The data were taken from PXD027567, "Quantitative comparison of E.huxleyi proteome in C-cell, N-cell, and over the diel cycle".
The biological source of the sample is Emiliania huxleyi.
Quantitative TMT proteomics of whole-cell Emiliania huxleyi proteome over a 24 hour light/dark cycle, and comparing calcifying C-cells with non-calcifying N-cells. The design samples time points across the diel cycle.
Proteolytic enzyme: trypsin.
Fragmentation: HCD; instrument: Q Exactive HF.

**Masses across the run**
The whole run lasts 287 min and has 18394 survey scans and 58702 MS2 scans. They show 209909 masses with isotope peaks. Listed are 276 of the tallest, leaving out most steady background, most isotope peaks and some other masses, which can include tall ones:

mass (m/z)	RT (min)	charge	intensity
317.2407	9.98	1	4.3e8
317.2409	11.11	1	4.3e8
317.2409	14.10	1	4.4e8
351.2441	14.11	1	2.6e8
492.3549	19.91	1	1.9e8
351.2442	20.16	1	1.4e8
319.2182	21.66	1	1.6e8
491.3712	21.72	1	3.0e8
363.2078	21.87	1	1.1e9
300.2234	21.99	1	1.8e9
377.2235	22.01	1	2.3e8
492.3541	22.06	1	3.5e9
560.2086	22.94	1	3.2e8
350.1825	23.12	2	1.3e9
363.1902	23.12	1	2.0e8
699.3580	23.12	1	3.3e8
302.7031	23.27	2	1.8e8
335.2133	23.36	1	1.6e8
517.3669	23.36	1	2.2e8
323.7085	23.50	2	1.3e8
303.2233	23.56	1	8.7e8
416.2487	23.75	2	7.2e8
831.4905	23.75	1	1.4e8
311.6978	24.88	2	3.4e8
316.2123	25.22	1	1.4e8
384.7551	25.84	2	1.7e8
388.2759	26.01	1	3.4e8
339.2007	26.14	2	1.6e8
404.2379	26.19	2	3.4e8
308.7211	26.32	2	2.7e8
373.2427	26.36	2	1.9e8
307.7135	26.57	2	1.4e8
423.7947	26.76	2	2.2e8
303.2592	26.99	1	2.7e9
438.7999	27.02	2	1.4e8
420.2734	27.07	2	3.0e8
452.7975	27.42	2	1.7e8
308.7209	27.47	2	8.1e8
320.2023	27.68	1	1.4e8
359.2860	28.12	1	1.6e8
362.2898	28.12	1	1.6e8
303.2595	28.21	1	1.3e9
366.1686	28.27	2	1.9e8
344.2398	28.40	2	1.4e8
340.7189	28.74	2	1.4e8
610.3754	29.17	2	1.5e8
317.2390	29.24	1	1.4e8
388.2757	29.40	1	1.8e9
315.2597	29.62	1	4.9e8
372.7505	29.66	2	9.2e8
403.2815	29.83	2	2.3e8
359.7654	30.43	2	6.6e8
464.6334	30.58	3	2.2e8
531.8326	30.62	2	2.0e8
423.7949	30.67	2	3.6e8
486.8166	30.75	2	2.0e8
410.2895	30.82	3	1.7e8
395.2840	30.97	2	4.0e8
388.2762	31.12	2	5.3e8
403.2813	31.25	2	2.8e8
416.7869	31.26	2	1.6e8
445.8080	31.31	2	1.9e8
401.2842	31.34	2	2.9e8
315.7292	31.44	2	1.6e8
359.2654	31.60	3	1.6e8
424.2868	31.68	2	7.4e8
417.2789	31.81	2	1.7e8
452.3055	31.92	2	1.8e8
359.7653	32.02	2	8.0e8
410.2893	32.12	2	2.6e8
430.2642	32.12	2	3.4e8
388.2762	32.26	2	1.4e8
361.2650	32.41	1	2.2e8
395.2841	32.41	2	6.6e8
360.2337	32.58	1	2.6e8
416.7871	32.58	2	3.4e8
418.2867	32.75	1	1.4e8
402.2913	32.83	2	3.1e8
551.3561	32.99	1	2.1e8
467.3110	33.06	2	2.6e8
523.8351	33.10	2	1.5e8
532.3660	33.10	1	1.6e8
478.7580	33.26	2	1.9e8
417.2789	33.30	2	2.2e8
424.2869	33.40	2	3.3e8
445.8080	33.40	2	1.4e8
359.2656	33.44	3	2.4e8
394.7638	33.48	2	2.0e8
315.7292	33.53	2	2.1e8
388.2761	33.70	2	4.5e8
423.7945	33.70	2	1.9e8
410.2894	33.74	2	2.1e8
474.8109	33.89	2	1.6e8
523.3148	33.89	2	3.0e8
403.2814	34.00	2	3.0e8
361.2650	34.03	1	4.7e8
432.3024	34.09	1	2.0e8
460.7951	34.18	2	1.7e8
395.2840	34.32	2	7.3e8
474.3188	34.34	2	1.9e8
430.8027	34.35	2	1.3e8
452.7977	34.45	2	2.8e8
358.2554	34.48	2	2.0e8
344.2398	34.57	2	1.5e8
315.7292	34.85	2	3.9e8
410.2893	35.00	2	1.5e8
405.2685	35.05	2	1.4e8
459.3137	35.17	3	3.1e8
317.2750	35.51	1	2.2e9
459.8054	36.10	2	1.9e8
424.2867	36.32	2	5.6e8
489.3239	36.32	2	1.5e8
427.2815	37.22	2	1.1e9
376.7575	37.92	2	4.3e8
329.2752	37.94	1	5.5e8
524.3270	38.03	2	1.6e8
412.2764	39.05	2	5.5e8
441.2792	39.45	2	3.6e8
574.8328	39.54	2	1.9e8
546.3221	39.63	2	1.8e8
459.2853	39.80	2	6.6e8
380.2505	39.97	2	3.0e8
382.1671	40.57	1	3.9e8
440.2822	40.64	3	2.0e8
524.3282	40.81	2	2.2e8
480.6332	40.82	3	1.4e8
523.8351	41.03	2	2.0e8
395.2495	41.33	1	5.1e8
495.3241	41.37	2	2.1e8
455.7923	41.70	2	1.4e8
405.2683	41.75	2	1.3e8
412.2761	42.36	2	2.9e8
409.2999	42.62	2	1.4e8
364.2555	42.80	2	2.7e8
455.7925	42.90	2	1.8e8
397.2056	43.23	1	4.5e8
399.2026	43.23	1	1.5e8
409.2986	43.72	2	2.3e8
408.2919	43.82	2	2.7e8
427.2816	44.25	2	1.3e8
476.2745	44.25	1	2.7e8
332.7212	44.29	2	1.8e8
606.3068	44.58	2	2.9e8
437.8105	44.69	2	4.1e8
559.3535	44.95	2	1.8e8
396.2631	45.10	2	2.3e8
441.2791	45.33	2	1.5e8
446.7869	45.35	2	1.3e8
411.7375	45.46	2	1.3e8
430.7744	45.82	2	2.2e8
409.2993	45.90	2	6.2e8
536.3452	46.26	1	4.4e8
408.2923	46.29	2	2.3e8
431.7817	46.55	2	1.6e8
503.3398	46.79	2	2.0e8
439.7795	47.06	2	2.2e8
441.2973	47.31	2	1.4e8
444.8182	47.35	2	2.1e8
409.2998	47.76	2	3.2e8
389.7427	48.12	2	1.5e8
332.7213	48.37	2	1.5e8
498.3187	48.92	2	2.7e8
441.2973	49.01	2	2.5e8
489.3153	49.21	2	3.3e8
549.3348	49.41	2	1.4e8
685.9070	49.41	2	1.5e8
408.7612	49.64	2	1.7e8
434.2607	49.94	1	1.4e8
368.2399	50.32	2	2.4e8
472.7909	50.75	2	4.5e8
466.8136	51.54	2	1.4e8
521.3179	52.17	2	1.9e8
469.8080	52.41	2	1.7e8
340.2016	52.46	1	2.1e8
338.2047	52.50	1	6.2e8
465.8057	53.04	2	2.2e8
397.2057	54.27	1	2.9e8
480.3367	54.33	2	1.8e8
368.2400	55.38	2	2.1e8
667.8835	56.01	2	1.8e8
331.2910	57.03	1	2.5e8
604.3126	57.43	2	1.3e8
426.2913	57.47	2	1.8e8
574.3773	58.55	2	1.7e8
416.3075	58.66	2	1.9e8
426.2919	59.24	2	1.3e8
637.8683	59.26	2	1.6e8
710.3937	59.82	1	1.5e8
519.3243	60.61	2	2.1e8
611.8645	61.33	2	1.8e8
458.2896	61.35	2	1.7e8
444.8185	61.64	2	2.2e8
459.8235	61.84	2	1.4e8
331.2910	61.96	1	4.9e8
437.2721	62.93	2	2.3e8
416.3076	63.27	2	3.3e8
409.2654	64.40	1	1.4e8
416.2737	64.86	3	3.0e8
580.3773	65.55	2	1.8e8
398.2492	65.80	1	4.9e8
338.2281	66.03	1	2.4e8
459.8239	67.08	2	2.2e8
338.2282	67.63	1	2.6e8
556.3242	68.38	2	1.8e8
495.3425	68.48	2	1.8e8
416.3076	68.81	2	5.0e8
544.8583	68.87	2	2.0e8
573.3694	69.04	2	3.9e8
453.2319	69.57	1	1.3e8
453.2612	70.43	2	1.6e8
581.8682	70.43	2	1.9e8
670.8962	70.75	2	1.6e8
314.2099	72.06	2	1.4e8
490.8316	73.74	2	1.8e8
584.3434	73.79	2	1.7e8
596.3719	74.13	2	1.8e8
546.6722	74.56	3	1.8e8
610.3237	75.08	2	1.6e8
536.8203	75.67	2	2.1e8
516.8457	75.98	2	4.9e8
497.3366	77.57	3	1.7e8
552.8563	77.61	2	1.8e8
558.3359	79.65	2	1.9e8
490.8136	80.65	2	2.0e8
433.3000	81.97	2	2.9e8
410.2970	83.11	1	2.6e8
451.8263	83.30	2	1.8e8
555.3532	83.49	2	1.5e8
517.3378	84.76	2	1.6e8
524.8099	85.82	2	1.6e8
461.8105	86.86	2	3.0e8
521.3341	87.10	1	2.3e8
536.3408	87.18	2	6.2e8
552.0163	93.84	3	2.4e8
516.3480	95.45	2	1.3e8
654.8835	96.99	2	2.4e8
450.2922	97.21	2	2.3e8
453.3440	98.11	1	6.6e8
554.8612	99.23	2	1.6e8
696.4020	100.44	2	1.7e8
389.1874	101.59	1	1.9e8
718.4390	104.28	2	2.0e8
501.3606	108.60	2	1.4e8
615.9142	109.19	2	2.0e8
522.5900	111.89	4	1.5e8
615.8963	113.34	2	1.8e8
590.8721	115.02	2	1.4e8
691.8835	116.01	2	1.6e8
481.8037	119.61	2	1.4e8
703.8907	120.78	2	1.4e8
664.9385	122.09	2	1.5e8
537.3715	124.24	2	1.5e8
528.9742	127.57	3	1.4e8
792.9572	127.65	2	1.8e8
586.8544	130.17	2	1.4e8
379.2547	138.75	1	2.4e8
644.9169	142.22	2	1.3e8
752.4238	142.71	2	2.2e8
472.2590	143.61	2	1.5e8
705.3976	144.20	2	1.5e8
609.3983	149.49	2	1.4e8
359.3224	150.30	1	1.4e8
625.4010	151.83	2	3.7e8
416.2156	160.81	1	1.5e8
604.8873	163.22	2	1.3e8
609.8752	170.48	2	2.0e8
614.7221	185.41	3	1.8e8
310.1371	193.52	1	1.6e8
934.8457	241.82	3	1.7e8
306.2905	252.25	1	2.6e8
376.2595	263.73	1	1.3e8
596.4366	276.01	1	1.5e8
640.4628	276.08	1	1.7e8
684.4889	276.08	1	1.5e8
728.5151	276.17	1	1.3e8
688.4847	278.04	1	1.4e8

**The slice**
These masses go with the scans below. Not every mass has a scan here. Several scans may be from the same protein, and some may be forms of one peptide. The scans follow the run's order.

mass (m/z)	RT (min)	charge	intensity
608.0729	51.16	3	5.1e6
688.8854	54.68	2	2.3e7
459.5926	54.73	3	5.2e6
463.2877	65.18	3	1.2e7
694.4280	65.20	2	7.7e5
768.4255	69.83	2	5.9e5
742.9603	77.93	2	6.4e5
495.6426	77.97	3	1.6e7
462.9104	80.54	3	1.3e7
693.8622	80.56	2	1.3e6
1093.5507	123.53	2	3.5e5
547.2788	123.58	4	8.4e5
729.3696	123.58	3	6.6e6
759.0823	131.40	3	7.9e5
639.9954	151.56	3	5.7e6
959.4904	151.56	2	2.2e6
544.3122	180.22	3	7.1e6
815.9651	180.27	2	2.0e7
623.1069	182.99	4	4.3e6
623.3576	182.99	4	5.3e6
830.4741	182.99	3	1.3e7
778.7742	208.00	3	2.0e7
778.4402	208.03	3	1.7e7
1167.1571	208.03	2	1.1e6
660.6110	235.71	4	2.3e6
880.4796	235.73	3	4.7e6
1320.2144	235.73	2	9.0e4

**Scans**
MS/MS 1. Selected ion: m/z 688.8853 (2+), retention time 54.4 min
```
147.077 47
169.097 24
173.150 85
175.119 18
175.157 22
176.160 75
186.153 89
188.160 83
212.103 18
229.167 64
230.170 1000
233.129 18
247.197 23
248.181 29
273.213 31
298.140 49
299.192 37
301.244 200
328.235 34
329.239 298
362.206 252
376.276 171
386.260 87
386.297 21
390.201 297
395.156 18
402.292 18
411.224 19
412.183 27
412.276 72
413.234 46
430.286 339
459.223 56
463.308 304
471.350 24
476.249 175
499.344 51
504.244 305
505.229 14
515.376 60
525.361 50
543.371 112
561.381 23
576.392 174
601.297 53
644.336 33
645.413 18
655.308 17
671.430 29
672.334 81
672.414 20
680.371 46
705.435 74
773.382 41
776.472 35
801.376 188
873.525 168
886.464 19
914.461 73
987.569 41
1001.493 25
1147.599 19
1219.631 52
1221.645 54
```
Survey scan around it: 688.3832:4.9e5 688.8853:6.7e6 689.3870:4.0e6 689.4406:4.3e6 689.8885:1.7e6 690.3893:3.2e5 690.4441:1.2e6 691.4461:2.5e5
Putative peptide: [TMT6plex]-C[Carbamidomethyl]NPAEISK[TMT6plex] - secure
From: Triosephosphate isomerase (EMIHUDRAFT_446527, R1BAE6)
Peak assignments: intact tag 230.170 | b2 504.244 | y2 463.308 | b1 390.201 | a1 362.206 | b5 801.376 | a2 476.249 | y3 576.392 | y1 376.276 | y6 873.525 | b4 672.334 | y4 705.435 | b6 914.461 | b3 601.297 | internal PAE 298.140 | p-17^2 680.371 | a5 773.382 | y7 987.569 | y5 776.472 | a4 644.336 | internal NPAE 412.183 | b7 1001.493 | internal PA 169.097 | a6 886.464 | internal PAEI 411.224 | internal NP 212.103 | b4-17 655.308

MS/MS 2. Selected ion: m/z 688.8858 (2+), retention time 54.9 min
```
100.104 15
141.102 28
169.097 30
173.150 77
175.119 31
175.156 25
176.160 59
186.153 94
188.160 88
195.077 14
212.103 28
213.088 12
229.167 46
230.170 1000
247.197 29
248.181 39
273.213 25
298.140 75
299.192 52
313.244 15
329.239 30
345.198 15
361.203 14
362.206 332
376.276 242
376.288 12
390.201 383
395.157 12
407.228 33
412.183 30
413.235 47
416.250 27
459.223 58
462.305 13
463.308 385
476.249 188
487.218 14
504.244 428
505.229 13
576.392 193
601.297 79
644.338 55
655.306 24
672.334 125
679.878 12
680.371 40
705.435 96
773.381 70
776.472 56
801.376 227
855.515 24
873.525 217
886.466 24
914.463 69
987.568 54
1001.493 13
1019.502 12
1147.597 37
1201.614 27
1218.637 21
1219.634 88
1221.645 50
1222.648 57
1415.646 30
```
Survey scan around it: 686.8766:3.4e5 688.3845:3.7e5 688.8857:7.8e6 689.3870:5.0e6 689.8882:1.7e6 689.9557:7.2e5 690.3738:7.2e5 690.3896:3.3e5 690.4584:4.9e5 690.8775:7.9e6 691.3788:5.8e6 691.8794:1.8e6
The same precursor as scan 1. The peaks in common include scan 1's b7, y1, y2, y3, y4, y5, y6 and y7.
Putative peptide: [TMT6plex]-C[Carbamidomethyl]NPAEISK[TMT6plex] - secure
From: Triosephosphate isomerase (EMIHUDRAFT_446527, R1BAE6)
Peak assignments: intact tag 230.170 | b2 504.244 | y2 463.308 | b1 390.201 | a1 362.206 | y1 376.276 | b5 801.376 | y6 873.525 | y3 576.392 | a2 476.249 | b4 672.334 | y4 705.435 | b3 601.297 | internal PAE 298.140 | a5 773.381 | b6 914.463 | y5 776.472 | a4 644.338 | y7 987.568 | p-17^2 680.371 | internal PA 169.097 | internal NPAE 412.183 | internal PA-28 141.102 | internal NP 212.103 | y6-18 855.515 | a6 886.466 | b4-17 655.306 | b2-17 487.218 | b7 1001.493 | p-18^2 679.878

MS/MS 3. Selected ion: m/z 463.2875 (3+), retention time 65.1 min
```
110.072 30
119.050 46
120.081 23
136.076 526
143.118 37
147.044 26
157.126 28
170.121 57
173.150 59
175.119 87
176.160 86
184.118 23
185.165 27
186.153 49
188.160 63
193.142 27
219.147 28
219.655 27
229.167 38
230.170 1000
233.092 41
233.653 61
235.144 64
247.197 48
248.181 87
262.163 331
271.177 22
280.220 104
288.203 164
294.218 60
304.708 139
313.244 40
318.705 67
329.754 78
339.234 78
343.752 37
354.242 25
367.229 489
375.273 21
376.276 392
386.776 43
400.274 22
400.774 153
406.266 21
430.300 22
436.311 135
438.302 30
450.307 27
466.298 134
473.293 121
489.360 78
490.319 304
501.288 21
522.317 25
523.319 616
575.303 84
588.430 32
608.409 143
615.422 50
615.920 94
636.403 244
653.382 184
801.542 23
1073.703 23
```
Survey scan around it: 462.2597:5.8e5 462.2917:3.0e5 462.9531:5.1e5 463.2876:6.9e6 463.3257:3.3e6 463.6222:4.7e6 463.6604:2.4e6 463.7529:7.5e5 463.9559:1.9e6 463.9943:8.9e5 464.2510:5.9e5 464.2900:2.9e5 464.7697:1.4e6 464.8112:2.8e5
Putative peptide: [TMT6plex]-HVGLVYNK[TMT6plex] - secure
From: Triosephosphate isomerase (EMIHUDRAFT_446527, R1BAE6)
Peak assignments: intact tag 230.170 | b3 523.319 | imm(Y) 136.076 | b1 367.229 | y1 376.276 | b3^2 262.163 | y2 490.319 | b4 636.403 | y3 653.382 | a4 608.409 | b2 466.298 | y2-17 473.293 | a1 339.234 | b4^2 318.705 | b2^2 233.653 | a2 438.302 | imm(H) 110.072 | b1^2 184.118

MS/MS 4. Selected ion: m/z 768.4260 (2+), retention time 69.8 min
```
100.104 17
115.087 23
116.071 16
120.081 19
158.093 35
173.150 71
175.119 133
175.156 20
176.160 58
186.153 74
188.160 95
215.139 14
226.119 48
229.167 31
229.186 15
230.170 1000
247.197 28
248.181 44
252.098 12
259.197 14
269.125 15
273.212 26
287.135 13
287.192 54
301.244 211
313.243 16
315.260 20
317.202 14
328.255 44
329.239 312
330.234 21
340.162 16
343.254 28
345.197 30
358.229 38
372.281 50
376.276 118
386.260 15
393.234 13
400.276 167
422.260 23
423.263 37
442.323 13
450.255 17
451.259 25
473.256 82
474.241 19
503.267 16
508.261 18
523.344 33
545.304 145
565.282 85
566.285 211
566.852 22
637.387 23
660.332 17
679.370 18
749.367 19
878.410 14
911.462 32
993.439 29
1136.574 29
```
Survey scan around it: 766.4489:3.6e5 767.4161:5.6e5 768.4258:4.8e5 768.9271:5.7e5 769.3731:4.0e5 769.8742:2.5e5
Putative peptide: [TMT6plex]-VAPQNC[Carbamidomethyl]NFK[TMT6plex] - secure
From: Triosephosphate isomerase (EMIHUDRAFT_446527, R1BAE6)
Peak assignments: intact tag 230.170 | b1 329.239 | a1 301.244 | b2 400.276 | y1 376.276 | a2 372.281 | y2 523.344 | y5 911.462 | y7 1136.574 | y3 637.387 | imm(F) 120.081 | internal PQN 340.162

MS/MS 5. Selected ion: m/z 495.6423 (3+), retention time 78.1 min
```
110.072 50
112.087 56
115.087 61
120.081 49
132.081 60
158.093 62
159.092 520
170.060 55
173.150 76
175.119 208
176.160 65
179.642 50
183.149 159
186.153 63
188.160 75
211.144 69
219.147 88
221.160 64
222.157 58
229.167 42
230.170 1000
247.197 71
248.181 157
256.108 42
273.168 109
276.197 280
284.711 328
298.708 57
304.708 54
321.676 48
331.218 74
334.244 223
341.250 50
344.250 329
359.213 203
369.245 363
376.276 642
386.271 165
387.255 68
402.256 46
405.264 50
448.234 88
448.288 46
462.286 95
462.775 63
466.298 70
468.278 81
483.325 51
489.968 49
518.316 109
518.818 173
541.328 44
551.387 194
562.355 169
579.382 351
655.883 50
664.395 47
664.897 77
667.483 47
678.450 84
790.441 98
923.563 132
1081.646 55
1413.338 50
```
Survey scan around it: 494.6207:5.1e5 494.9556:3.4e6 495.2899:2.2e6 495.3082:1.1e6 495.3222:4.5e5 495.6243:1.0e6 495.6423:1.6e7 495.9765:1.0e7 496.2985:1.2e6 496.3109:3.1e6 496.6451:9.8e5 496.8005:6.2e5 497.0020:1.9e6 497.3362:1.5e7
Putative peptide: [TMT6plex]-RPIVGGNWK[TMT6plex] - secure
From: Triosephosphate isomerase (EMIHUDRAFT_446527, R1BAE6)
Peak assignments: intact tag 230.170 | y1 376.276 | imm(W) 159.092 | b3-17 579.382 | y2 562.355 | b1 386.271 | b7 923.563 | y2-17^2 273.168 | y5 790.441 | b7^2 462.286 | b4-17 678.450 | b2-17 466.298 | b3^2 298.708 | imm(R-17) 112.087 | b2 483.325 | b6^2 405.264 | p-17^3 489.968

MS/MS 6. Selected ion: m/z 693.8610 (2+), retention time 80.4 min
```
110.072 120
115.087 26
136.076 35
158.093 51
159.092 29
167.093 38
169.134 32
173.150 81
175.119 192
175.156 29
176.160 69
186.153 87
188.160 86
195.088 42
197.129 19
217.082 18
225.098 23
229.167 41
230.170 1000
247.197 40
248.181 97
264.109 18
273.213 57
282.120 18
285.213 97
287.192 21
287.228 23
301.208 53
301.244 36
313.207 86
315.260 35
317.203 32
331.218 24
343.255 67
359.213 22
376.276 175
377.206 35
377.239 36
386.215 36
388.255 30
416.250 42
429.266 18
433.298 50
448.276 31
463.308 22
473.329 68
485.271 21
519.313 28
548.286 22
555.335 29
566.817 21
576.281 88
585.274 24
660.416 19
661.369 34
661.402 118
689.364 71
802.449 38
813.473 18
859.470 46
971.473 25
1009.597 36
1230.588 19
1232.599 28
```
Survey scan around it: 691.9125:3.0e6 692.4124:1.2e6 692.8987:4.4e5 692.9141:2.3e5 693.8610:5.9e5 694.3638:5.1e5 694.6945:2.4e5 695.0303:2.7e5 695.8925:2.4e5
Putative peptide: [TMT6plex]-WC[Carbamidomethyl]LIGHSER - secure
From: Triosephosphate isomerase (EMIHUDRAFT_446527, R1BAE6)
Peak assignments: intact tag 230.170 | y1 175.119 | imm(H) 110.072 | b2 576.281 | b3 689.364 | y1-17 158.093 | b5 859.470 | b1 416.250 | b4 802.449 | a3 661.369 | a1 388.255 | imm(W) 159.092 | y8 971.473 | y5 585.274 | a2 548.286 | internal GHS-18 264.109 | internal GHS 282.120

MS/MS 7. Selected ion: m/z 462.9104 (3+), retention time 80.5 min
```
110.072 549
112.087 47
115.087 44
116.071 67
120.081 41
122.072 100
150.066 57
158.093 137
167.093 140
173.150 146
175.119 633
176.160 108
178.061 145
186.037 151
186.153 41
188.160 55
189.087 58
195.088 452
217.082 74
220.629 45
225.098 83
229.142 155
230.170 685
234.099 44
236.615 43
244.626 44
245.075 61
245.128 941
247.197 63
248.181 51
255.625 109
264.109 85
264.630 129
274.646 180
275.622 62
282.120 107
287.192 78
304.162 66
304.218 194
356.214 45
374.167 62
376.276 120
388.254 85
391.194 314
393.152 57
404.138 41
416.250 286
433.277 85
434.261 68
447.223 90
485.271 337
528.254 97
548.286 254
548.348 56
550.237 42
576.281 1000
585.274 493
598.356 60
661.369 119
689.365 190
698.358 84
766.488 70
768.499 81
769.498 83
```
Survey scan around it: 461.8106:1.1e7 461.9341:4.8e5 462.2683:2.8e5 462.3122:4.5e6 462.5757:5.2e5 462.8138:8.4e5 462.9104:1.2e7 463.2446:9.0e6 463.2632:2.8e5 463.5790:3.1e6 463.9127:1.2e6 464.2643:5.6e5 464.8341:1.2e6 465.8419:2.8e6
Same neutral mass as scan 6, at another charge and at about the same time. Shared peaks include that scan's b1, b2, b3, y1 and y5.
Putative peptide: [TMT6plex]-WC[Carbamidomethyl]LIGHSER - secure
From: Triosephosphate isomerase (EMIHUDRAFT_446527, R1BAE6)
Peak assignments: b2 576.281 | intact tag 230.170 | y1 175.119 | imm(H) 110.072 | y5 585.274 | internal GH 195.088 | y3 391.194 | b1 416.250 | a2 548.286 | b3 689.365 | internal GH-28 167.093 | y1-17 158.093 | y4^2 264.630 | a3 661.369 | y4-18^2 255.625 | internal GHS 282.120 | y4 528.254 | a1 388.254 | internal GHS-18 264.109 | y6 698.358 | internal HS 225.098 | internal SE 217.082 | y2 304.162 | y3-17 374.167 | internal SE-28 189.087 | imm(R-17) 112.087

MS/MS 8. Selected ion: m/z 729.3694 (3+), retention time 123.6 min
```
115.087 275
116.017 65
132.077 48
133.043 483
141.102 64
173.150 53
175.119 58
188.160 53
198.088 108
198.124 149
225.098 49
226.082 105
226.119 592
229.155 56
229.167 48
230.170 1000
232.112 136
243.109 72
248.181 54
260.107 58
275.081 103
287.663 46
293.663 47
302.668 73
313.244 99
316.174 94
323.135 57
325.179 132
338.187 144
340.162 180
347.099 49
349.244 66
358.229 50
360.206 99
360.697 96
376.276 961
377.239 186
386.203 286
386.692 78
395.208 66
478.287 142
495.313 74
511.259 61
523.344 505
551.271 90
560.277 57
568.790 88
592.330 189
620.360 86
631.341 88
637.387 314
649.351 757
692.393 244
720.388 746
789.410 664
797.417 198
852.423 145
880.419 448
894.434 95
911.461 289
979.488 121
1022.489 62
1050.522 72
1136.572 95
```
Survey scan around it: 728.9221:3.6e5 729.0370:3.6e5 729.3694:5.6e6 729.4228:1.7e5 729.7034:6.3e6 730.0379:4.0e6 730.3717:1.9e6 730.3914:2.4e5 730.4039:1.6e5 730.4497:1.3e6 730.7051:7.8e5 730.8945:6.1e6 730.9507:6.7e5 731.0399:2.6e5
Relative to scan 4, the neutral mass is about 650.25 Da heavier. Shared peaks include scan 4's y1, y2, y3, y5 and y7. Shifted by that mass: that scan's b1 to 979.488 (b7 here), b2 to 1050.522 (b8 here).
Putative peptide: [TMT6plex]-FTNGAC[Carbamidomethyl]VAPQNC[Carbamidomethyl]NFK[TMT6plex] - secure
From: Triosephosphate isomerase (EMIHUDRAFT_446527, R1BAE6)
Peak assignments: intact tag 230.170 | y1 376.276 | b4 649.351 | b5 720.388 | internal PQ 226.119 | y2 523.344 | imm(C(cam)) 133.043 | b6 880.419 | y3 637.387 | y5 911.461 | a5 692.393 | y4 797.417 | b3 592.330 | b1 377.239 | internal PQN 340.162 | internal PQ-28 198.124 | a6 852.423 | b2 478.287 | internal C[Carbamidomethyl]V-28 232.112 | b7 979.488 | internal NC[Carbamidomethyl] 275.081 | y5-17 894.434 | y7 1136.572 | y7^2 568.790 | b4-18 631.341 | y3-17 620.360 | b8 1050.522 | internal QN 243.109 | a1 349.244 | y6-17 1022.489 | internal C[Carbamidomethyl]V 260.107 | y7-17^2 560.277

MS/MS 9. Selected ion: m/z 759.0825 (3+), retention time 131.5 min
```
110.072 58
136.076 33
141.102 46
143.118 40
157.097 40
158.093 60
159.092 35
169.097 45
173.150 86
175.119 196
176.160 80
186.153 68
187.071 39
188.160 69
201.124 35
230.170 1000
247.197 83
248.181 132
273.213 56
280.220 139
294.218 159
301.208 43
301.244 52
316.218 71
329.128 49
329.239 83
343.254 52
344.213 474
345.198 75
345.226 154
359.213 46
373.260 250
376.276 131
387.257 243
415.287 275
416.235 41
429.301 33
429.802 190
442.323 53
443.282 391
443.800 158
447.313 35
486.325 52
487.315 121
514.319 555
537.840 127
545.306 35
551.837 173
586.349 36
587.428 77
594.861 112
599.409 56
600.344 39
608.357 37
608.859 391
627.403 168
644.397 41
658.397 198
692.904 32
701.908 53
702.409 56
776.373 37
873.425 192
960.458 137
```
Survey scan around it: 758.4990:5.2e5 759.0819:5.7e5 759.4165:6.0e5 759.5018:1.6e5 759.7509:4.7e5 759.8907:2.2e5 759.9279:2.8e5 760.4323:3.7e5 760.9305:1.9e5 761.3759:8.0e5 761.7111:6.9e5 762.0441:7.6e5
Putative peptide: [TMT6plex]-K[TMT6plex]WISENVSPAC[Carbamidomethyl]AEGIR - secure
From: a variant or close relative of Triosephosphate isomerase (EMIHUDRAFT_446527, R1BAE6)
Peak assignments: intact tag 230.170 | b6^2 608.859 | b2^2 387.257 | b7^2 658.397 | y1 175.119 | y8 873.425 | b5^2 551.837 | b1^2 294.218 | b3^2 443.800 | y3 345.226 | y9 960.458 | b4^2 487.315 | b1 587.428 | y1-17 158.093 | b8^2 isotope 702.409 | b8^2 701.908 | internal PAC[Carbamidomethyl] 329.128 | b6-17^2 600.344 | y7 776.373 | y5 545.306 | imm(W) 159.092 | b8-18^2 692.904

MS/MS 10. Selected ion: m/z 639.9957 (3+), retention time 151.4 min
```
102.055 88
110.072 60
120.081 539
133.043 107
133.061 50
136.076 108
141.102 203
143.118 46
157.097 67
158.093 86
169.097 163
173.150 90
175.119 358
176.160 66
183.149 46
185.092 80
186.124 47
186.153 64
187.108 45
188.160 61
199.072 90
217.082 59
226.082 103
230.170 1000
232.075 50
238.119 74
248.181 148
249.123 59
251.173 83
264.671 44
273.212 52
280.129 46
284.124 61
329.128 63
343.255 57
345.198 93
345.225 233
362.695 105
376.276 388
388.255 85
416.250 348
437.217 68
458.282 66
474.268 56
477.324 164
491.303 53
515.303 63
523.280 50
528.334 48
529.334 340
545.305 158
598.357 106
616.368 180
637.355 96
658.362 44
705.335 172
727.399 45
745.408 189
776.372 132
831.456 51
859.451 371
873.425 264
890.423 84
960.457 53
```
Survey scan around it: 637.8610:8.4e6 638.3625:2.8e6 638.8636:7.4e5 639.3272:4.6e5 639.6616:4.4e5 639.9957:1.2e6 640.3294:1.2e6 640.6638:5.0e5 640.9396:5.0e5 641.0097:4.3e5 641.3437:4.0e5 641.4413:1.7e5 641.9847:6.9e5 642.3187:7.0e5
Compared with scan 9, this peptide measures about 357.26 Da lighter. Recurring here: scan 9's y1, y3, y5, y7, y8 and y9.
Putative peptide: [TMT6plex]-WISENVSPAC[Carbamidomethyl]AEGIR - secure
From: a variant or close relative of Triosephosphate isomerase (EMIHUDRAFT_446527, R1BAE6)
Peak assignments: intact tag 230.170 | b5 859.451 | y1 175.119 | b1 416.250 | b2 529.334 | y8 873.425 | y3 345.225 | b4 745.408 | b3 616.368 | y6 705.335 | y5 545.305 | y7 776.372 | imm(C(cam)) 133.043 | b3-18 598.357 | imm(E) 102.055 | y1-17 158.093 | a1 388.255 | y8^2 437.217 | internal PAC[Carbamidomethyl] 329.128 | y4 474.268 | y9 960.457 | a5 831.456 | b4-18 727.399

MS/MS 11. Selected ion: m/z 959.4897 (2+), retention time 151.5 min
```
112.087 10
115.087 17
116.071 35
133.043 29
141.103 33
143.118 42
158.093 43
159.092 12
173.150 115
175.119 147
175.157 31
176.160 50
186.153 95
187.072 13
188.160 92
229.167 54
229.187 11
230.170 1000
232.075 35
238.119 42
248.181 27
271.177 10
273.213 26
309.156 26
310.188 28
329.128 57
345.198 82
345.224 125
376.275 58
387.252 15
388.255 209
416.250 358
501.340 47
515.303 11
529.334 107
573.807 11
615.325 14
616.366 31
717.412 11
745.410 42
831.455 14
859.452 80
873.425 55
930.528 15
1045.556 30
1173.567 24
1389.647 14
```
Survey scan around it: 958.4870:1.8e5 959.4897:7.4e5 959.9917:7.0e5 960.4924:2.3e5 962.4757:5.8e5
The same neutral mass as scan 10, at another charge and at about the same time. The peaks in common include scan 10's b1, b2, b3, b4, b5, y1, y3 and y8.
Putative peptide: [TMT6plex]-WISENVSPAC[Carbamidomethyl]AEGIR - secure
From: a variant or close relative of Triosephosphate isomerase (EMIHUDRAFT_446527, R1BAE6)
Peak assignments: intact tag 230.170 | b1 416.250 | a1 388.255 | y1 175.119 | y3 345.224 | b2 529.334 | b5 859.452 | internal PAC[Carbamidomethyl] 329.128 | y8 873.425 | a2 501.340 | y1-17 158.093 | b4 745.410 | b3 616.366 | b7 1045.556 | imm(C(cam)) 133.043 | y11 1173.567 | a5 831.455 | y13 1389.647 | imm(W) 159.092 | a4 717.412 | y2-17 271.177 | imm(R-17) 112.087

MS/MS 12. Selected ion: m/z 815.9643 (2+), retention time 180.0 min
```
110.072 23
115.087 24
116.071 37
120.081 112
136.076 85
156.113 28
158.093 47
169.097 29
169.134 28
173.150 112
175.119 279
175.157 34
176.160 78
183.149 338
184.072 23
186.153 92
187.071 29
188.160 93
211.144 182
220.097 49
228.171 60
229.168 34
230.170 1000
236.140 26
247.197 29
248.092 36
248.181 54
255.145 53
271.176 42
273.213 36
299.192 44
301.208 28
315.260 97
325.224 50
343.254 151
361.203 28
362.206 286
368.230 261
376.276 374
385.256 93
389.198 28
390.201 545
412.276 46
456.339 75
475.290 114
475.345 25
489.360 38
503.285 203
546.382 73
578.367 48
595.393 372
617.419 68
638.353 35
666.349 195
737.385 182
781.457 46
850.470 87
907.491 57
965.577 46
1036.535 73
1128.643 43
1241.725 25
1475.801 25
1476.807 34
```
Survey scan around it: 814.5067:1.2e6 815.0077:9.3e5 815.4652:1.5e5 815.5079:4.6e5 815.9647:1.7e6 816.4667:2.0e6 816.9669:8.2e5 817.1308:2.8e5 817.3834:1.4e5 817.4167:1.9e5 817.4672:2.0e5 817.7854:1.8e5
Putative peptide: [TMT6plex]-C[Carbamidomethyl]IYAIGEPLPIR - secure
From: Triosephosphate isomerase (EMIHUDRAFT_446527, R1BAE6)
Peak assignments: intact tag 230.170 | b1 390.201 | y5 595.393 | internal PL-28 183.149 | a1 362.206 | y1 175.119 | y3-17 368.230 | b2 503.285 | b3 666.349 | b4 737.385 | internal PL 211.144 | a2 475.290 | y3 385.256 | b5 850.470 | imm(Y) 136.076 | b7 1036.535 | b6 907.491 | y5-17 578.367 | y1-17 158.093 | y9 965.577 | y7 781.457 | y10 1128.643 | y2-17 271.176 | a3 638.353 | internal GE 187.071 | y11 1241.725

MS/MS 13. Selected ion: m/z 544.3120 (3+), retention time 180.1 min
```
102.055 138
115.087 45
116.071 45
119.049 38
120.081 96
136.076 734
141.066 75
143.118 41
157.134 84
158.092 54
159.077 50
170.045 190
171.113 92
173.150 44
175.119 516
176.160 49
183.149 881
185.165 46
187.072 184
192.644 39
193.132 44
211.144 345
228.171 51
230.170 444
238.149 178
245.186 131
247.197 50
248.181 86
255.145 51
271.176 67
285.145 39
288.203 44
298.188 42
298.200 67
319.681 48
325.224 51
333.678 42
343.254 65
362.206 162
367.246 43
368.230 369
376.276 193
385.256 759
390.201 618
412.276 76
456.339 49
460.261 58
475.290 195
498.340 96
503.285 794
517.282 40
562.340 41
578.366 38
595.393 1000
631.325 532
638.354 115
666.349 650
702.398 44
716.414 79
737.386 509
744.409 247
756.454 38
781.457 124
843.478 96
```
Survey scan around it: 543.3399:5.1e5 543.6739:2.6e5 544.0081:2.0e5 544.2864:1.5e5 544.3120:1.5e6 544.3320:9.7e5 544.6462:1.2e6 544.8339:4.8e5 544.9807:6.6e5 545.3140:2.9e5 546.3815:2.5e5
Same neutral mass as scan 12, in a different charge state and at about the same time. Shared peaks include that scan's b1, b2, b3, b4, y1, y3, y5 and y7.
Putative peptide: [TMT6plex]-C[Carbamidomethyl]IYAIGEPLPIR - secure
From: Triosephosphate isomerase (EMIHUDRAFT_446527, R1BAE6)
Peak assignments: y5 595.393 | internal PL-28 183.149 | b2 503.285 | y3 385.256 | imm(Y) 136.076 | b3 666.349 | b1 390.201 | y1 175.119 | b4 737.386 | intact tag 230.170 | y3-17 368.230 | internal PL 211.144 | a2 475.290 | internal GE 187.072 | a1 362.206 | imm(E) 102.055 | y7 781.457 | a3 638.354 | y4 498.340 | internal IG 171.113 | y5^2 298.200 | y2-17 271.176 | y1-17 158.092 | internal GE-28 159.077 | y3^2 193.132 | y2 288.203 | y3-18 367.246 | internal IG-28 143.118 | y5-17 578.366

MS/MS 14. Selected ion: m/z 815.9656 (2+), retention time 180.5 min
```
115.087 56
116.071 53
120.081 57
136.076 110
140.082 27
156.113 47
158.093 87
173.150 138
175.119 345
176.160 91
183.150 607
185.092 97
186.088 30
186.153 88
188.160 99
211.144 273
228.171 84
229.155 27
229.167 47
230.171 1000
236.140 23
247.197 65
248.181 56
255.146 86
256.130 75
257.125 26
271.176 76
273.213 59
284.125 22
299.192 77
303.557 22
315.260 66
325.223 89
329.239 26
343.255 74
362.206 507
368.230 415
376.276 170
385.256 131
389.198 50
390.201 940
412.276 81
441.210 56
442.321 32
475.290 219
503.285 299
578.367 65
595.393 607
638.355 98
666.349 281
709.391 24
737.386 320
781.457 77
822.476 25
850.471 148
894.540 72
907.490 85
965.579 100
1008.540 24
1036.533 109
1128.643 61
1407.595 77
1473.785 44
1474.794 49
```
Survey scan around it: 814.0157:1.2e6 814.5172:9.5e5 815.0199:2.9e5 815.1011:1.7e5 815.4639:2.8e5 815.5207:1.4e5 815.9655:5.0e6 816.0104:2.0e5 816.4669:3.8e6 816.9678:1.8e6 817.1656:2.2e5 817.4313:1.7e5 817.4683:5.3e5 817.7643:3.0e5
The same neutral mass as scan 13, at another charge and at about the same time. Shared peaks include that scan's b1, b2, b3, b4, y1, y3, y5 and y7.
Putative peptide: [TMT6plex]-C[Carbamidomethyl]IYAIGEPLPIR - secure
From: Triosephosphate isomerase (EMIHUDRAFT_446527, R1BAE6)
Peak assignments: intact tag 230.171 | b1 390.201 | internal PL-28 183.150 | y5 595.393 | a1 362.206 | y3-17 368.230 | y1 175.119 | b4 737.386 | b2 503.285 | b3 666.349 | internal PL 211.144 | a2 475.290 | b5 850.471 | y3 385.256 | imm(Y) 136.076 | b7 1036.533 | y9 965.579 | a3 638.355 | y1-17 158.093 | b6 907.490 | y7 781.457 | y2-17 271.176 | y8 894.540 | y5-17 578.367 | y10 1128.643 | a5 822.476 | a7 1008.540 | a4 709.391 | internal GEP 284.125

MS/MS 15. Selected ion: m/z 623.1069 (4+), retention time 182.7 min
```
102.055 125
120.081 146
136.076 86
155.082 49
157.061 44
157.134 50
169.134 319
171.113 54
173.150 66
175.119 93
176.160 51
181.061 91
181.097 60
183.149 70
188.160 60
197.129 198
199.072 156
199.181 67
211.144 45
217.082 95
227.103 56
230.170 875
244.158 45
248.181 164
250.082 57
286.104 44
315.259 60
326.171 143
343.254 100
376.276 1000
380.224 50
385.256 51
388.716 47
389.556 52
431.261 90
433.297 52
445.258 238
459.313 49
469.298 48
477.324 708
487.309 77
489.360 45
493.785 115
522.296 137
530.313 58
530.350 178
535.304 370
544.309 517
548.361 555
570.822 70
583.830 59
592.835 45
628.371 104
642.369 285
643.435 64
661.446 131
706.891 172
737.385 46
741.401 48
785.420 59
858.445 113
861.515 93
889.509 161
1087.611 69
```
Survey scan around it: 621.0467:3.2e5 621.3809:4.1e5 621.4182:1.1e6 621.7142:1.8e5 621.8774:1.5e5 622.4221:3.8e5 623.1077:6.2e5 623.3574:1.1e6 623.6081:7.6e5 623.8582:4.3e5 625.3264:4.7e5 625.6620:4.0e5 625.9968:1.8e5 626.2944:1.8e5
Putative peptide: [TMT6plex]-RGEFGLPTPVESSELLATK[TMT6plex] - secure
From: Triosephosphate isomerase (EMIHUDRAFT_446527, R1BAE6)
Peak assignments: y1 376.276 | intact tag 230.170 | y2 477.324 | y3 548.361 | b8^2 544.309 | b8-18^2 535.304 | internal PV-28 169.134 | b10^2 642.369 | b6^2 445.258 | internal PV 197.129 | y3-18 530.350 | b11^2 706.891 | b6 889.509 | internal ES-18 199.072 | imm(F) 120.081 | internal PVE 326.171 | y4 661.446 | imm(E) 102.055 | b7^2 493.785 | b14^2 858.445 | internal ES 217.082 | a6 861.515 | internal LP-28 183.149 | b8 1087.611 | y4-18 643.435 | b9-18^2 583.830 | y8-18^2 530.313 | internal GL 171.113 | y2-18 459.313 | b12-18^2 741.401 | b5^2 388.716 | b9^2 592.835 | internal LP 211.144

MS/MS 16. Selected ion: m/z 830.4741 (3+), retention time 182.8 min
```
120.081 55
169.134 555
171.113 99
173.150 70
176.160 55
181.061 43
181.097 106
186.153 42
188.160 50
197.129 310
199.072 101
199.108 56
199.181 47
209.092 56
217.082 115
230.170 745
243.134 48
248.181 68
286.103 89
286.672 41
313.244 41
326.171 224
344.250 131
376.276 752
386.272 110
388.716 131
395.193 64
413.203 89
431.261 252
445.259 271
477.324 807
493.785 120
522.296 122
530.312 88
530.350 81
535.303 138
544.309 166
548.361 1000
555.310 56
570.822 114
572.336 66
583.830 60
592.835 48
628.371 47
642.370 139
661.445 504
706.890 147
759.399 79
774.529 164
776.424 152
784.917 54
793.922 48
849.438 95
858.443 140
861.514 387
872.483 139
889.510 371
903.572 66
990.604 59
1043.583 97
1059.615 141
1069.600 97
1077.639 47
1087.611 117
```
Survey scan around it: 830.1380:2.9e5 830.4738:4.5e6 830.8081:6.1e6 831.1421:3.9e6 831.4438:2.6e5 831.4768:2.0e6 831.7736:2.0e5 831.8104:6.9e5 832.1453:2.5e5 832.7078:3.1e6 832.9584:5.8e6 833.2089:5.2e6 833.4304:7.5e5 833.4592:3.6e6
The same neutral mass as scan 15, in a different charge state and at about the same time. Shared peaks include scan 15's b9^2, b10^2, b11^2, b14^2, y1, y2, y3 and y4.
Putative peptide: [TMT6plex]-RGEFGLPTPVESSELLATK[TMT6plex] - secure
From: Triosephosphate isomerase (EMIHUDRAFT_446527, R1BAE6)
Peak assignments: y3 548.361 | y2 477.324 | y1 376.276 | intact tag 230.170 | internal PV-28 169.134 | y4 661.445 | a6 861.514 | b6 889.510 | internal PV 197.129 | b6^2 445.259 | internal PVE 326.171 | b8^2 544.309 | y5 774.529 | b5 776.424 | b11^2 706.890 | y8-18 1059.615 | b14^2 858.443 | b10^2 642.370 | b6-17 872.483 | b8-18^2 535.303 | b5^2 388.716 | b7^2 493.785 | b8 1087.611 | internal ES 217.082 | b1 386.272 | internal PT-18 181.097 | internal ES-18 199.072 | internal GL 171.113 | b8-18 1069.600 | b14-18^2 849.438 | internal PVES 413.203 | y8-18^2 530.312 | y3-18 530.350 | b5-17 759.399 | b3 572.336 | y6 903.572 | b9-18^2 583.830 | y7 990.604 | internal PT 199.108 | b3-17 555.310 | imm(F) 120.081 | b13-18^2 784.917 | internal EL 243.134 | b9^2 592.835 | b13^2 793.922 | y8 1077.639 | b3^2 286.672

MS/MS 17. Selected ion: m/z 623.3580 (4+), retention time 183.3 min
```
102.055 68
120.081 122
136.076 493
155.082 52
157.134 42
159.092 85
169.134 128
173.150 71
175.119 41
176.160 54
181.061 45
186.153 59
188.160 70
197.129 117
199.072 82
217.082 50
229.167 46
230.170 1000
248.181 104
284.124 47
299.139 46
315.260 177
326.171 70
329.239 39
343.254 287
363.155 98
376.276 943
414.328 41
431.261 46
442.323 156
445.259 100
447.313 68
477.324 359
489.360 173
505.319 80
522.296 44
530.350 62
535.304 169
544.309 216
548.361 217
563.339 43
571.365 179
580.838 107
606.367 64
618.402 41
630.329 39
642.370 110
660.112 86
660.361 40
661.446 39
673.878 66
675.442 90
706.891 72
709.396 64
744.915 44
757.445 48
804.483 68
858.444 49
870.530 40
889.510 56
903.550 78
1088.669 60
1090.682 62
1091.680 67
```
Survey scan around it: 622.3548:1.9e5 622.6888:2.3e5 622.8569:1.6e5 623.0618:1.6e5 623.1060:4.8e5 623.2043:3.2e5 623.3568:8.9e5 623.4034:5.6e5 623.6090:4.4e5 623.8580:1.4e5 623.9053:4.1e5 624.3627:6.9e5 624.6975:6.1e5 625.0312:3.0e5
Putative peptide: [TMT6plex]-RGEFGLPTPVESSELLATK[TMT6plex] isolated at M+1 - secure
From: Triosephosphate isomerase (EMIHUDRAFT_446527, R1BAE6)
Peak assignments: intact tag 230.170 | y1 376.276 | y2 477.324 | y3 548.361 | b8^2 544.309 | b8-18^2 535.304 | imm(F) 120.081 | b10^2 642.370 | b6^2 445.259 | b11^2 706.891 | internal PVE 326.171 | imm(E) 102.055 | y3-18 530.350 | b6 889.510 | b14^2 858.444 | y4 661.446

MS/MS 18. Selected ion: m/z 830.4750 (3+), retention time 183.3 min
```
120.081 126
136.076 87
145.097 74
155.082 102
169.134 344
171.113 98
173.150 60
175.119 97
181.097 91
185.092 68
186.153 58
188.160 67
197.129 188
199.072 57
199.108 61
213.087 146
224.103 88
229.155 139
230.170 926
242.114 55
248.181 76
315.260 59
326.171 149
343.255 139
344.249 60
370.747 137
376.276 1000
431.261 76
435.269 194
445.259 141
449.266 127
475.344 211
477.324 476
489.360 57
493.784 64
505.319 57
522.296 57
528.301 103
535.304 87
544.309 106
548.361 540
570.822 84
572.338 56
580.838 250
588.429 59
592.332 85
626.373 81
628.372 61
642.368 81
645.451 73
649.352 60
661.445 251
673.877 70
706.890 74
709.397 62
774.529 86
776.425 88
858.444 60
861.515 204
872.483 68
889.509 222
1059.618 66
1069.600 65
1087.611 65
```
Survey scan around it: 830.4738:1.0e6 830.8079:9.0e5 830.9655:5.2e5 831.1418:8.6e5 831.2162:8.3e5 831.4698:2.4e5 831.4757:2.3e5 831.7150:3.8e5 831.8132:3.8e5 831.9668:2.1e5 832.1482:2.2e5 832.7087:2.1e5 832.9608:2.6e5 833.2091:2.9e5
Same precursor as scan 16. Recurring here: that scan's b10^2, b11^2, b14^2, y1, y2, y3, y4 and y5.
Putative peptide: [TMT6plex]-RGEFGLPTPVESSELLATK[TMT6plex] - secure
From: Triosephosphate isomerase (EMIHUDRAFT_446527, R1BAE6)
Peak assignments: y1 376.276 | intact tag 230.170 | y3 548.361 | y2 477.324 | internal PV-28 169.134 | y4 661.445 | b6 889.509 | a6 861.515 | internal PV 197.129 | internal PVE 326.171 | b6^2 445.259 | imm(F) 120.081 | b8^2 544.309 | internal GL 171.113 | internal PT-18 181.097 | b5 776.425 | b8-18^2 535.304 | y5 774.529 | b10^2 642.368 | b11^2 706.890 | b6-17 872.483 | y8-18 1059.618 | b8 1087.611 | b8-18 1069.600 | b7^2 493.784 | internal PT 199.108 | b14^2 858.444 | b3 572.338

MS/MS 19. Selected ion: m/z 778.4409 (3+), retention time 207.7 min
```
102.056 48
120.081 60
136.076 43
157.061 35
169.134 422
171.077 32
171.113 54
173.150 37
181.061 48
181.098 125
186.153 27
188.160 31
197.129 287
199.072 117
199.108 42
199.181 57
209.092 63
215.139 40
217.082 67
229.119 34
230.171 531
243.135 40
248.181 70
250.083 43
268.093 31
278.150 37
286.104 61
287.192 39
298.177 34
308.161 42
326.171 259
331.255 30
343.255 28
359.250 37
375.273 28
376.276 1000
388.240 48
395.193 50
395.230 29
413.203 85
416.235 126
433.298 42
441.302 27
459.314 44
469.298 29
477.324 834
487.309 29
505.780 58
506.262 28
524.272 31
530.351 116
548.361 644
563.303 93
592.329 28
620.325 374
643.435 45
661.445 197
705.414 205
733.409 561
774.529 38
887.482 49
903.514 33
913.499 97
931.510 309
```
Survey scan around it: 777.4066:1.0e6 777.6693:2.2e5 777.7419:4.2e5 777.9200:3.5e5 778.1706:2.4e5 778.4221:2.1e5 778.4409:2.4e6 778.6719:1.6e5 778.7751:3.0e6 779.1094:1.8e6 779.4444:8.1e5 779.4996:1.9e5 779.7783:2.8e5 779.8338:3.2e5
Compared with scan 15, the neutral mass is about 156.10 Da lighter. The peaks in common include that scan's y1, y2, y3 and y4. Shifted by that mass: that scan's b6 to 733.409 (b5 here), b8 to 931.510 (b7 here).
Putative peptide: [TMT6plex]-GEFGLPTPVESSELLATK[TMT6plex] - secure
From: Triosephosphate isomerase (EMIHUDRAFT_446527, R1BAE6)
Peak assignments: y1 376.276 | y2 477.324 | y3 548.361 | b5 733.409 | intact tag 230.171 | internal PV-28 169.134 | b4 620.325 | b7 931.510 | internal PV 197.129 | internal PVE 326.171 | a5 705.414 | y4 661.445 | b2 416.235 | internal PT-18 181.098 | internal ES-18 199.072 | y3-18 530.351 | b7-18 913.499 | b3 563.303 | internal PVES 413.203 | internal ES 217.082 | imm(F) 120.081 | internal GL 171.113 | imm(E) 102.056 | a2 388.240 | y4-18 643.435 | y2-18 459.314 | internal PT 199.108 | internal PVE-18 308.161 | internal EL 243.135 | internal EL-28 215.139 | b1 287.192 | y5 774.529 | y1-17 359.250 | internal VE 229.119 | internal TPV 298.177 | a7 903.514 | internal PTPVE 524.272 | internal PTPV 395.230 | a4 592.329

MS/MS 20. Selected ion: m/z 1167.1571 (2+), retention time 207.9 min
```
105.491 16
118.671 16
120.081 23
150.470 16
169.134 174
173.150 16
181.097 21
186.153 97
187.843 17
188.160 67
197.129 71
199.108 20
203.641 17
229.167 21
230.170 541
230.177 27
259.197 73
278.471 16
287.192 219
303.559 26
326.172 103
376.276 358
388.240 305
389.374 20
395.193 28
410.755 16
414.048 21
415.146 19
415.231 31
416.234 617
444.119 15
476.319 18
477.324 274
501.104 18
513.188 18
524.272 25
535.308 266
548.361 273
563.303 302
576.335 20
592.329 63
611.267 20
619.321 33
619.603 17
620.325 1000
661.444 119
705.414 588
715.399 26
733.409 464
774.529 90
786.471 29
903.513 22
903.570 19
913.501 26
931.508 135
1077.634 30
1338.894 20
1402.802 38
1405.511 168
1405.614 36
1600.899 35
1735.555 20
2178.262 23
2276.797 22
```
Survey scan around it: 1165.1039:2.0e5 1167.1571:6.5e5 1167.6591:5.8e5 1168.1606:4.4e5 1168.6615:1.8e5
The same neutral mass as scan 19, at another charge and at about the same time. Recurring here: that scan's b4, b5, b7, y1, y2, y3, y4 and y5.
Putative peptide: [TMT6plex]-GEFGLPTPVESSELLATK[TMT6plex] - secure
From: Triosephosphate isomerase (EMIHUDRAFT_446527, R1BAE6)
Peak assignments: b4 620.325 | b2 416.234 | a5 705.414 | intact tag 230.170 | b5 733.409 | y1 376.276 | a2 388.240 | b3 563.303 | y2 477.324 | y3 548.361 | a3 535.308 | b1 287.192 | internal PV-28 169.134 | b7 931.508 | y4 661.444 | internal PVE 326.172 | y5 774.529 | a1 259.197 | internal PV 197.129 | a4 592.329 | y11 1402.802 | y13 1600.899 | internal FGLP 415.231 | y8 1077.634 | b7-18 913.501 | b5-18 715.399 | internal PTPVE 524.272 | imm(F) 120.081 | a7 903.513 | internal PT-18 181.097 | internal PT 199.108 | y6 903.570

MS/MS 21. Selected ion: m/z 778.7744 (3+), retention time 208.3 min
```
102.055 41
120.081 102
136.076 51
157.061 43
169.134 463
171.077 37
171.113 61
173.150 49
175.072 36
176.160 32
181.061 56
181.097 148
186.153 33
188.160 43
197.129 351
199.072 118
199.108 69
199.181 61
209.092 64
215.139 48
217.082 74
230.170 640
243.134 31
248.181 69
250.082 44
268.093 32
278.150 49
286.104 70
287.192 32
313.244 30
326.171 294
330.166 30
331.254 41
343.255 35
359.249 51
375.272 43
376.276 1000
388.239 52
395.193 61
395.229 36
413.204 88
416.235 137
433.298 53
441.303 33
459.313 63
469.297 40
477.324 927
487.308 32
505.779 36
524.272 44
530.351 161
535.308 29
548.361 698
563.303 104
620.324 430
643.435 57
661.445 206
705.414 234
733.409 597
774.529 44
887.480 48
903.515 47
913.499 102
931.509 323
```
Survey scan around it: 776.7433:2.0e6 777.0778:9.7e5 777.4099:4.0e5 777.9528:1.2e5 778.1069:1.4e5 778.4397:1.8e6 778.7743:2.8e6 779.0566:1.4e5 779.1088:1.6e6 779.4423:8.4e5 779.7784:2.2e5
Putative peptide: [TMT6plex]-GEFGLPTPVESSELLATK[TMT6plex] isolated at M+1 - secure
From: Triosephosphate isomerase (EMIHUDRAFT_446527, R1BAE6)
Peak assignments: y1 376.276 | y2 477.324 | y3 548.361 | intact tag 230.170 | b5 733.409 | internal PV-28 169.134 | b4 620.324 | internal PV 197.129 | b7 931.509 | internal PVE 326.171 | a5 705.414 | y4 661.445 | y3-18 530.351 | internal PT-18 181.097 | b2 416.235 | internal ES-18 199.072 | b3 563.303 | imm(F) 120.081 | b7-18 913.499 | internal PVES 413.204 | internal ES 217.082 | internal PT 199.108 | y2-18 459.313 | internal GL 171.113 | y4-18 643.435 | a2 388.239 | y1-17 359.249 | internal EL-28 215.139 | a7 903.515 | internal PTPVE 524.272 | y5 774.529 | internal SS-18 157.061 | imm(E) 102.055 | internal PTPV 395.229 | internal SS 175.072 | b1 287.192 | internal EL 243.134 | internal SEL 330.166 | a3 535.308

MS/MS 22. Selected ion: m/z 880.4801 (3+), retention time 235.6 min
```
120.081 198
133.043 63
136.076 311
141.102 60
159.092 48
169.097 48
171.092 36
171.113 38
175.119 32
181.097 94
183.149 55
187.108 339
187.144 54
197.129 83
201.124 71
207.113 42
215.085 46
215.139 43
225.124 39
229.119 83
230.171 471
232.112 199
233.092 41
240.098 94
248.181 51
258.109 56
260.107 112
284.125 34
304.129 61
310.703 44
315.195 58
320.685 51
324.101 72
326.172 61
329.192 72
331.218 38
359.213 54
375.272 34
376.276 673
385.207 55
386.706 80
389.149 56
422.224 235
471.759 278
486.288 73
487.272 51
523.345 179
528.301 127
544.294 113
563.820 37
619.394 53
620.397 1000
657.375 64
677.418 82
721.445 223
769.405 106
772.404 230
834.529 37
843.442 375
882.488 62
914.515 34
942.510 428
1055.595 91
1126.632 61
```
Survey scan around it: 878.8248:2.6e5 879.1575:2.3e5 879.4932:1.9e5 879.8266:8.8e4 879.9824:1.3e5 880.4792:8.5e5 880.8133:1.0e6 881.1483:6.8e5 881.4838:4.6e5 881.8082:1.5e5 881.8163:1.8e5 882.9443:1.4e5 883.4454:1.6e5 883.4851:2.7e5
Putative peptide: [TMT6plex]-EQGIDAVLAYC[Carbamidomethyl]VEQLTPFK[TMT6plex] - secure
From: Triosephosphate isomerase (EMIHUDRAFT_446527, R1BAE6)
Peak assignments: y3 620.397 | y1 376.276 | intact tag 230.171 | b7 942.510 | b6 843.442 | imm(Y) 136.076 | b5 772.404 | y4 721.445 | internal C[Carbamidomethyl]V-28 232.112 | imm(F) 120.081 | y2 523.345 | b3 544.294 | internal C[Carbamidomethyl]V 260.107 | internal EQ-18 240.098 | b8 1055.595 | internal ID 229.119 | internal LT-18 197.129 | internal YC[Carbamidomethyl] 324.101 | internal ID-28 201.124 | b4 657.375 | imm(C(cam)) 133.043 | b9 1126.632 | internal EQ 258.109 | internal C[Carbamidomethyl]VE 389.149 | b1 359.213 | internal LT-28 187.144 | b2 487.272 | y3^2 310.703 | internal LT 215.139 | a1 331.218 | internal GI 171.113 | y5 834.529 | a7 914.515

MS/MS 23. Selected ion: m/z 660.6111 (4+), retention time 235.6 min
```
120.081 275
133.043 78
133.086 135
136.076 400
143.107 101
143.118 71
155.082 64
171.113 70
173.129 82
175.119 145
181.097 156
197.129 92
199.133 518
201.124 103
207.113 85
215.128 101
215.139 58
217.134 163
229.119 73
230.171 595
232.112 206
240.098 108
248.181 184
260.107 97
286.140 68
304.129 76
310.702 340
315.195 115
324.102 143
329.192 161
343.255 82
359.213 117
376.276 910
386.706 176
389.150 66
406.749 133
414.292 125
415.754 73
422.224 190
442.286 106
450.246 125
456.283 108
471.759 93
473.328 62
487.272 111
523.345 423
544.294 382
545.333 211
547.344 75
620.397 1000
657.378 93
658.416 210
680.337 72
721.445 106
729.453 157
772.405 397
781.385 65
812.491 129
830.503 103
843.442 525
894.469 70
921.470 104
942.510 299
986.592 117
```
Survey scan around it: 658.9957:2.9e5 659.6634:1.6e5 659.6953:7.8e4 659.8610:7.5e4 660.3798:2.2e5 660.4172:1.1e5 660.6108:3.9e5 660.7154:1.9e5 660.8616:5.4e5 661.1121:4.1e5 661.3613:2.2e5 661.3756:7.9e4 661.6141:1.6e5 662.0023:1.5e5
The same neutral mass as scan 22, at another charge and at about the same time. The peaks in common include that scan's b5, b6, b7, y1, y2, y3, y3^2 and y4.
Putative peptide: [TMT6plex]-EQGIDAVLAYC[Carbamidomethyl]VEQLTPFK[TMT6plex] - secure
From: Triosephosphate isomerase (EMIHUDRAFT_446527, R1BAE6)
Peak assignments: y3 620.397 | y1 376.276 | intact tag 230.171 | b6 843.442 | y2 523.345 | imm(Y) 136.076 | b5 772.405 | b3 544.294 | y3^2 310.702 | b7 942.510 | imm(F) 120.081 | internal C[Carbamidomethyl]V-28 232.112 | internal YC[Carbamidomethyl] 324.102 | b1 359.213 | b2 487.272 | y4 721.445 | internal ID-28 201.124 | internal C[Carbamidomethyl]V 260.107 | b4 657.378 | internal LT-18 197.129 | imm(C(cam)) 133.043 | internal ID 229.119 | internal GI-28 143.118 | internal GI 171.113 | internal GID 286.140 | internal C[Carbamidomethyl]VE 389.150 | internal LT 215.139

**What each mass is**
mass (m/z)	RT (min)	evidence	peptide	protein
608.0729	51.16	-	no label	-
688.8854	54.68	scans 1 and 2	[TMT6plex]-C[Carbamidomethyl]NPAEISK[TMT6plex]	Triosephosphate isomerase (R1BAE6)
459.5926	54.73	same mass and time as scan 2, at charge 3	[TMT6plex]-C[Carbamidomethyl]NPAEISK[TMT6plex]	Triosephosphate isomerase (R1BAE6)
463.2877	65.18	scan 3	[TMT6plex]-HVGLVYNK[TMT6plex]	Triosephosphate isomerase (R1BAE6)
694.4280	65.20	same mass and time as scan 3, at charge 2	[TMT6plex]-HVGLVYNK[TMT6plex]	Triosephosphate isomerase (R1BAE6)
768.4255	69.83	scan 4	[TMT6plex]-VAPQNC[Carbamidomethyl]NFK[TMT6plex]	Triosephosphate isomerase (R1BAE6)
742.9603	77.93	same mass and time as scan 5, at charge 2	[TMT6plex]-RPIVGGNWK[TMT6plex]	Triosephosphate isomerase (R1BAE6)
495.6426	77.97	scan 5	[TMT6plex]-RPIVGGNWK[TMT6plex]	Triosephosphate isomerase (R1BAE6)
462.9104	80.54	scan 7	[TMT6plex]-WC[Carbamidomethyl]LIGHSER	Triosephosphate isomerase (R1BAE6)
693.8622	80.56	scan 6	[TMT6plex]-WC[Carbamidomethyl]LIGHSER	Triosephosphate isomerase (R1BAE6)
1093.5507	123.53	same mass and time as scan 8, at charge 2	[TMT6plex]-FTNGAC[Carbamidomethyl]VAPQNC[Carbamidomethyl]NFK[TMT6plex]	Triosephosphate isomerase (R1BAE6)
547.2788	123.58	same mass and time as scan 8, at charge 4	[TMT6plex]-FTNGAC[Carbamidomethyl]VAPQNC[Carbamidomethyl]NFK[TMT6plex]	Triosephosphate isomerase (R1BAE6)
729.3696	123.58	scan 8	[TMT6plex]-FTNGAC[Carbamidomethyl]VAPQNC[Carbamidomethyl]NFK[TMT6plex]	Triosephosphate isomerase (R1BAE6)
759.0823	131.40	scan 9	[TMT6plex]-K[TMT6plex]WISENVSPAC[Carbamidomethyl]AEGIR	a variant or close relative of Triosephosphate isomerase (R1BAE6)
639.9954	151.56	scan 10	[TMT6plex]-WISENVSPAC[Carbamidomethyl]AEGIR	a variant or close relative of Triosephosphate isomerase (R1BAE6)
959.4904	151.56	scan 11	[TMT6plex]-WISENVSPAC[Carbamidomethyl]AEGIR	a variant or close relative of Triosephosphate isomerase (R1BAE6)
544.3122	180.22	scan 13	[TMT6plex]-C[Carbamidomethyl]IYAIGEPLPIR	Triosephosphate isomerase (R1BAE6)
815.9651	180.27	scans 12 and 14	[TMT6plex]-C[Carbamidomethyl]IYAIGEPLPIR	Triosephosphate isomerase (R1BAE6)
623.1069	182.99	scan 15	[TMT6plex]-RGEFGLPTPVESSELLATK[TMT6plex]	Triosephosphate isomerase (R1BAE6)
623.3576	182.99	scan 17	[TMT6plex]-RGEFGLPTPVESSELLATK[TMT6plex] isolated at M+1	Triosephosphate isomerase (R1BAE6)
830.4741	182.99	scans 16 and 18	[TMT6plex]-RGEFGLPTPVESSELLATK[TMT6plex]	Triosephosphate isomerase (R1BAE6)
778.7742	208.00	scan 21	[TMT6plex]-GEFGLPTPVESSELLATK[TMT6plex] isolated at M+1	Triosephosphate isomerase (R1BAE6)
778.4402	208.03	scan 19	[TMT6plex]-GEFGLPTPVESSELLATK[TMT6plex]	Triosephosphate isomerase (R1BAE6)
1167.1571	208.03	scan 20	[TMT6plex]-GEFGLPTPVESSELLATK[TMT6plex]	Triosephosphate isomerase (R1BAE6)
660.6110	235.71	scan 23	[TMT6plex]-EQGIDAVLAYC[Carbamidomethyl]VEQLTPFK[TMT6plex]	Triosephosphate isomerase (R1BAE6)
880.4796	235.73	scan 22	[TMT6plex]-EQGIDAVLAYC[Carbamidomethyl]VEQLTPFK[TMT6plex]	Triosephosphate isomerase (R1BAE6)
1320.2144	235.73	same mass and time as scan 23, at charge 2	[TMT6plex]-EQGIDAVLAYC[Carbamidomethyl]VEQLTPFK[TMT6plex]	Triosephosphate isomerase (R1BAE6)

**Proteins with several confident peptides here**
- Scans 1, 2, 3, 4, 5, 6, 7, 8, 9, 10, 11, 12, 13, 14, 15, 16, 17, 18, 19, 20, 21, 22 and 23: 12 peptides of Triosephosphate isomerase (EMIHUDRAFT_446527, R1BAE6) or of its close relatives.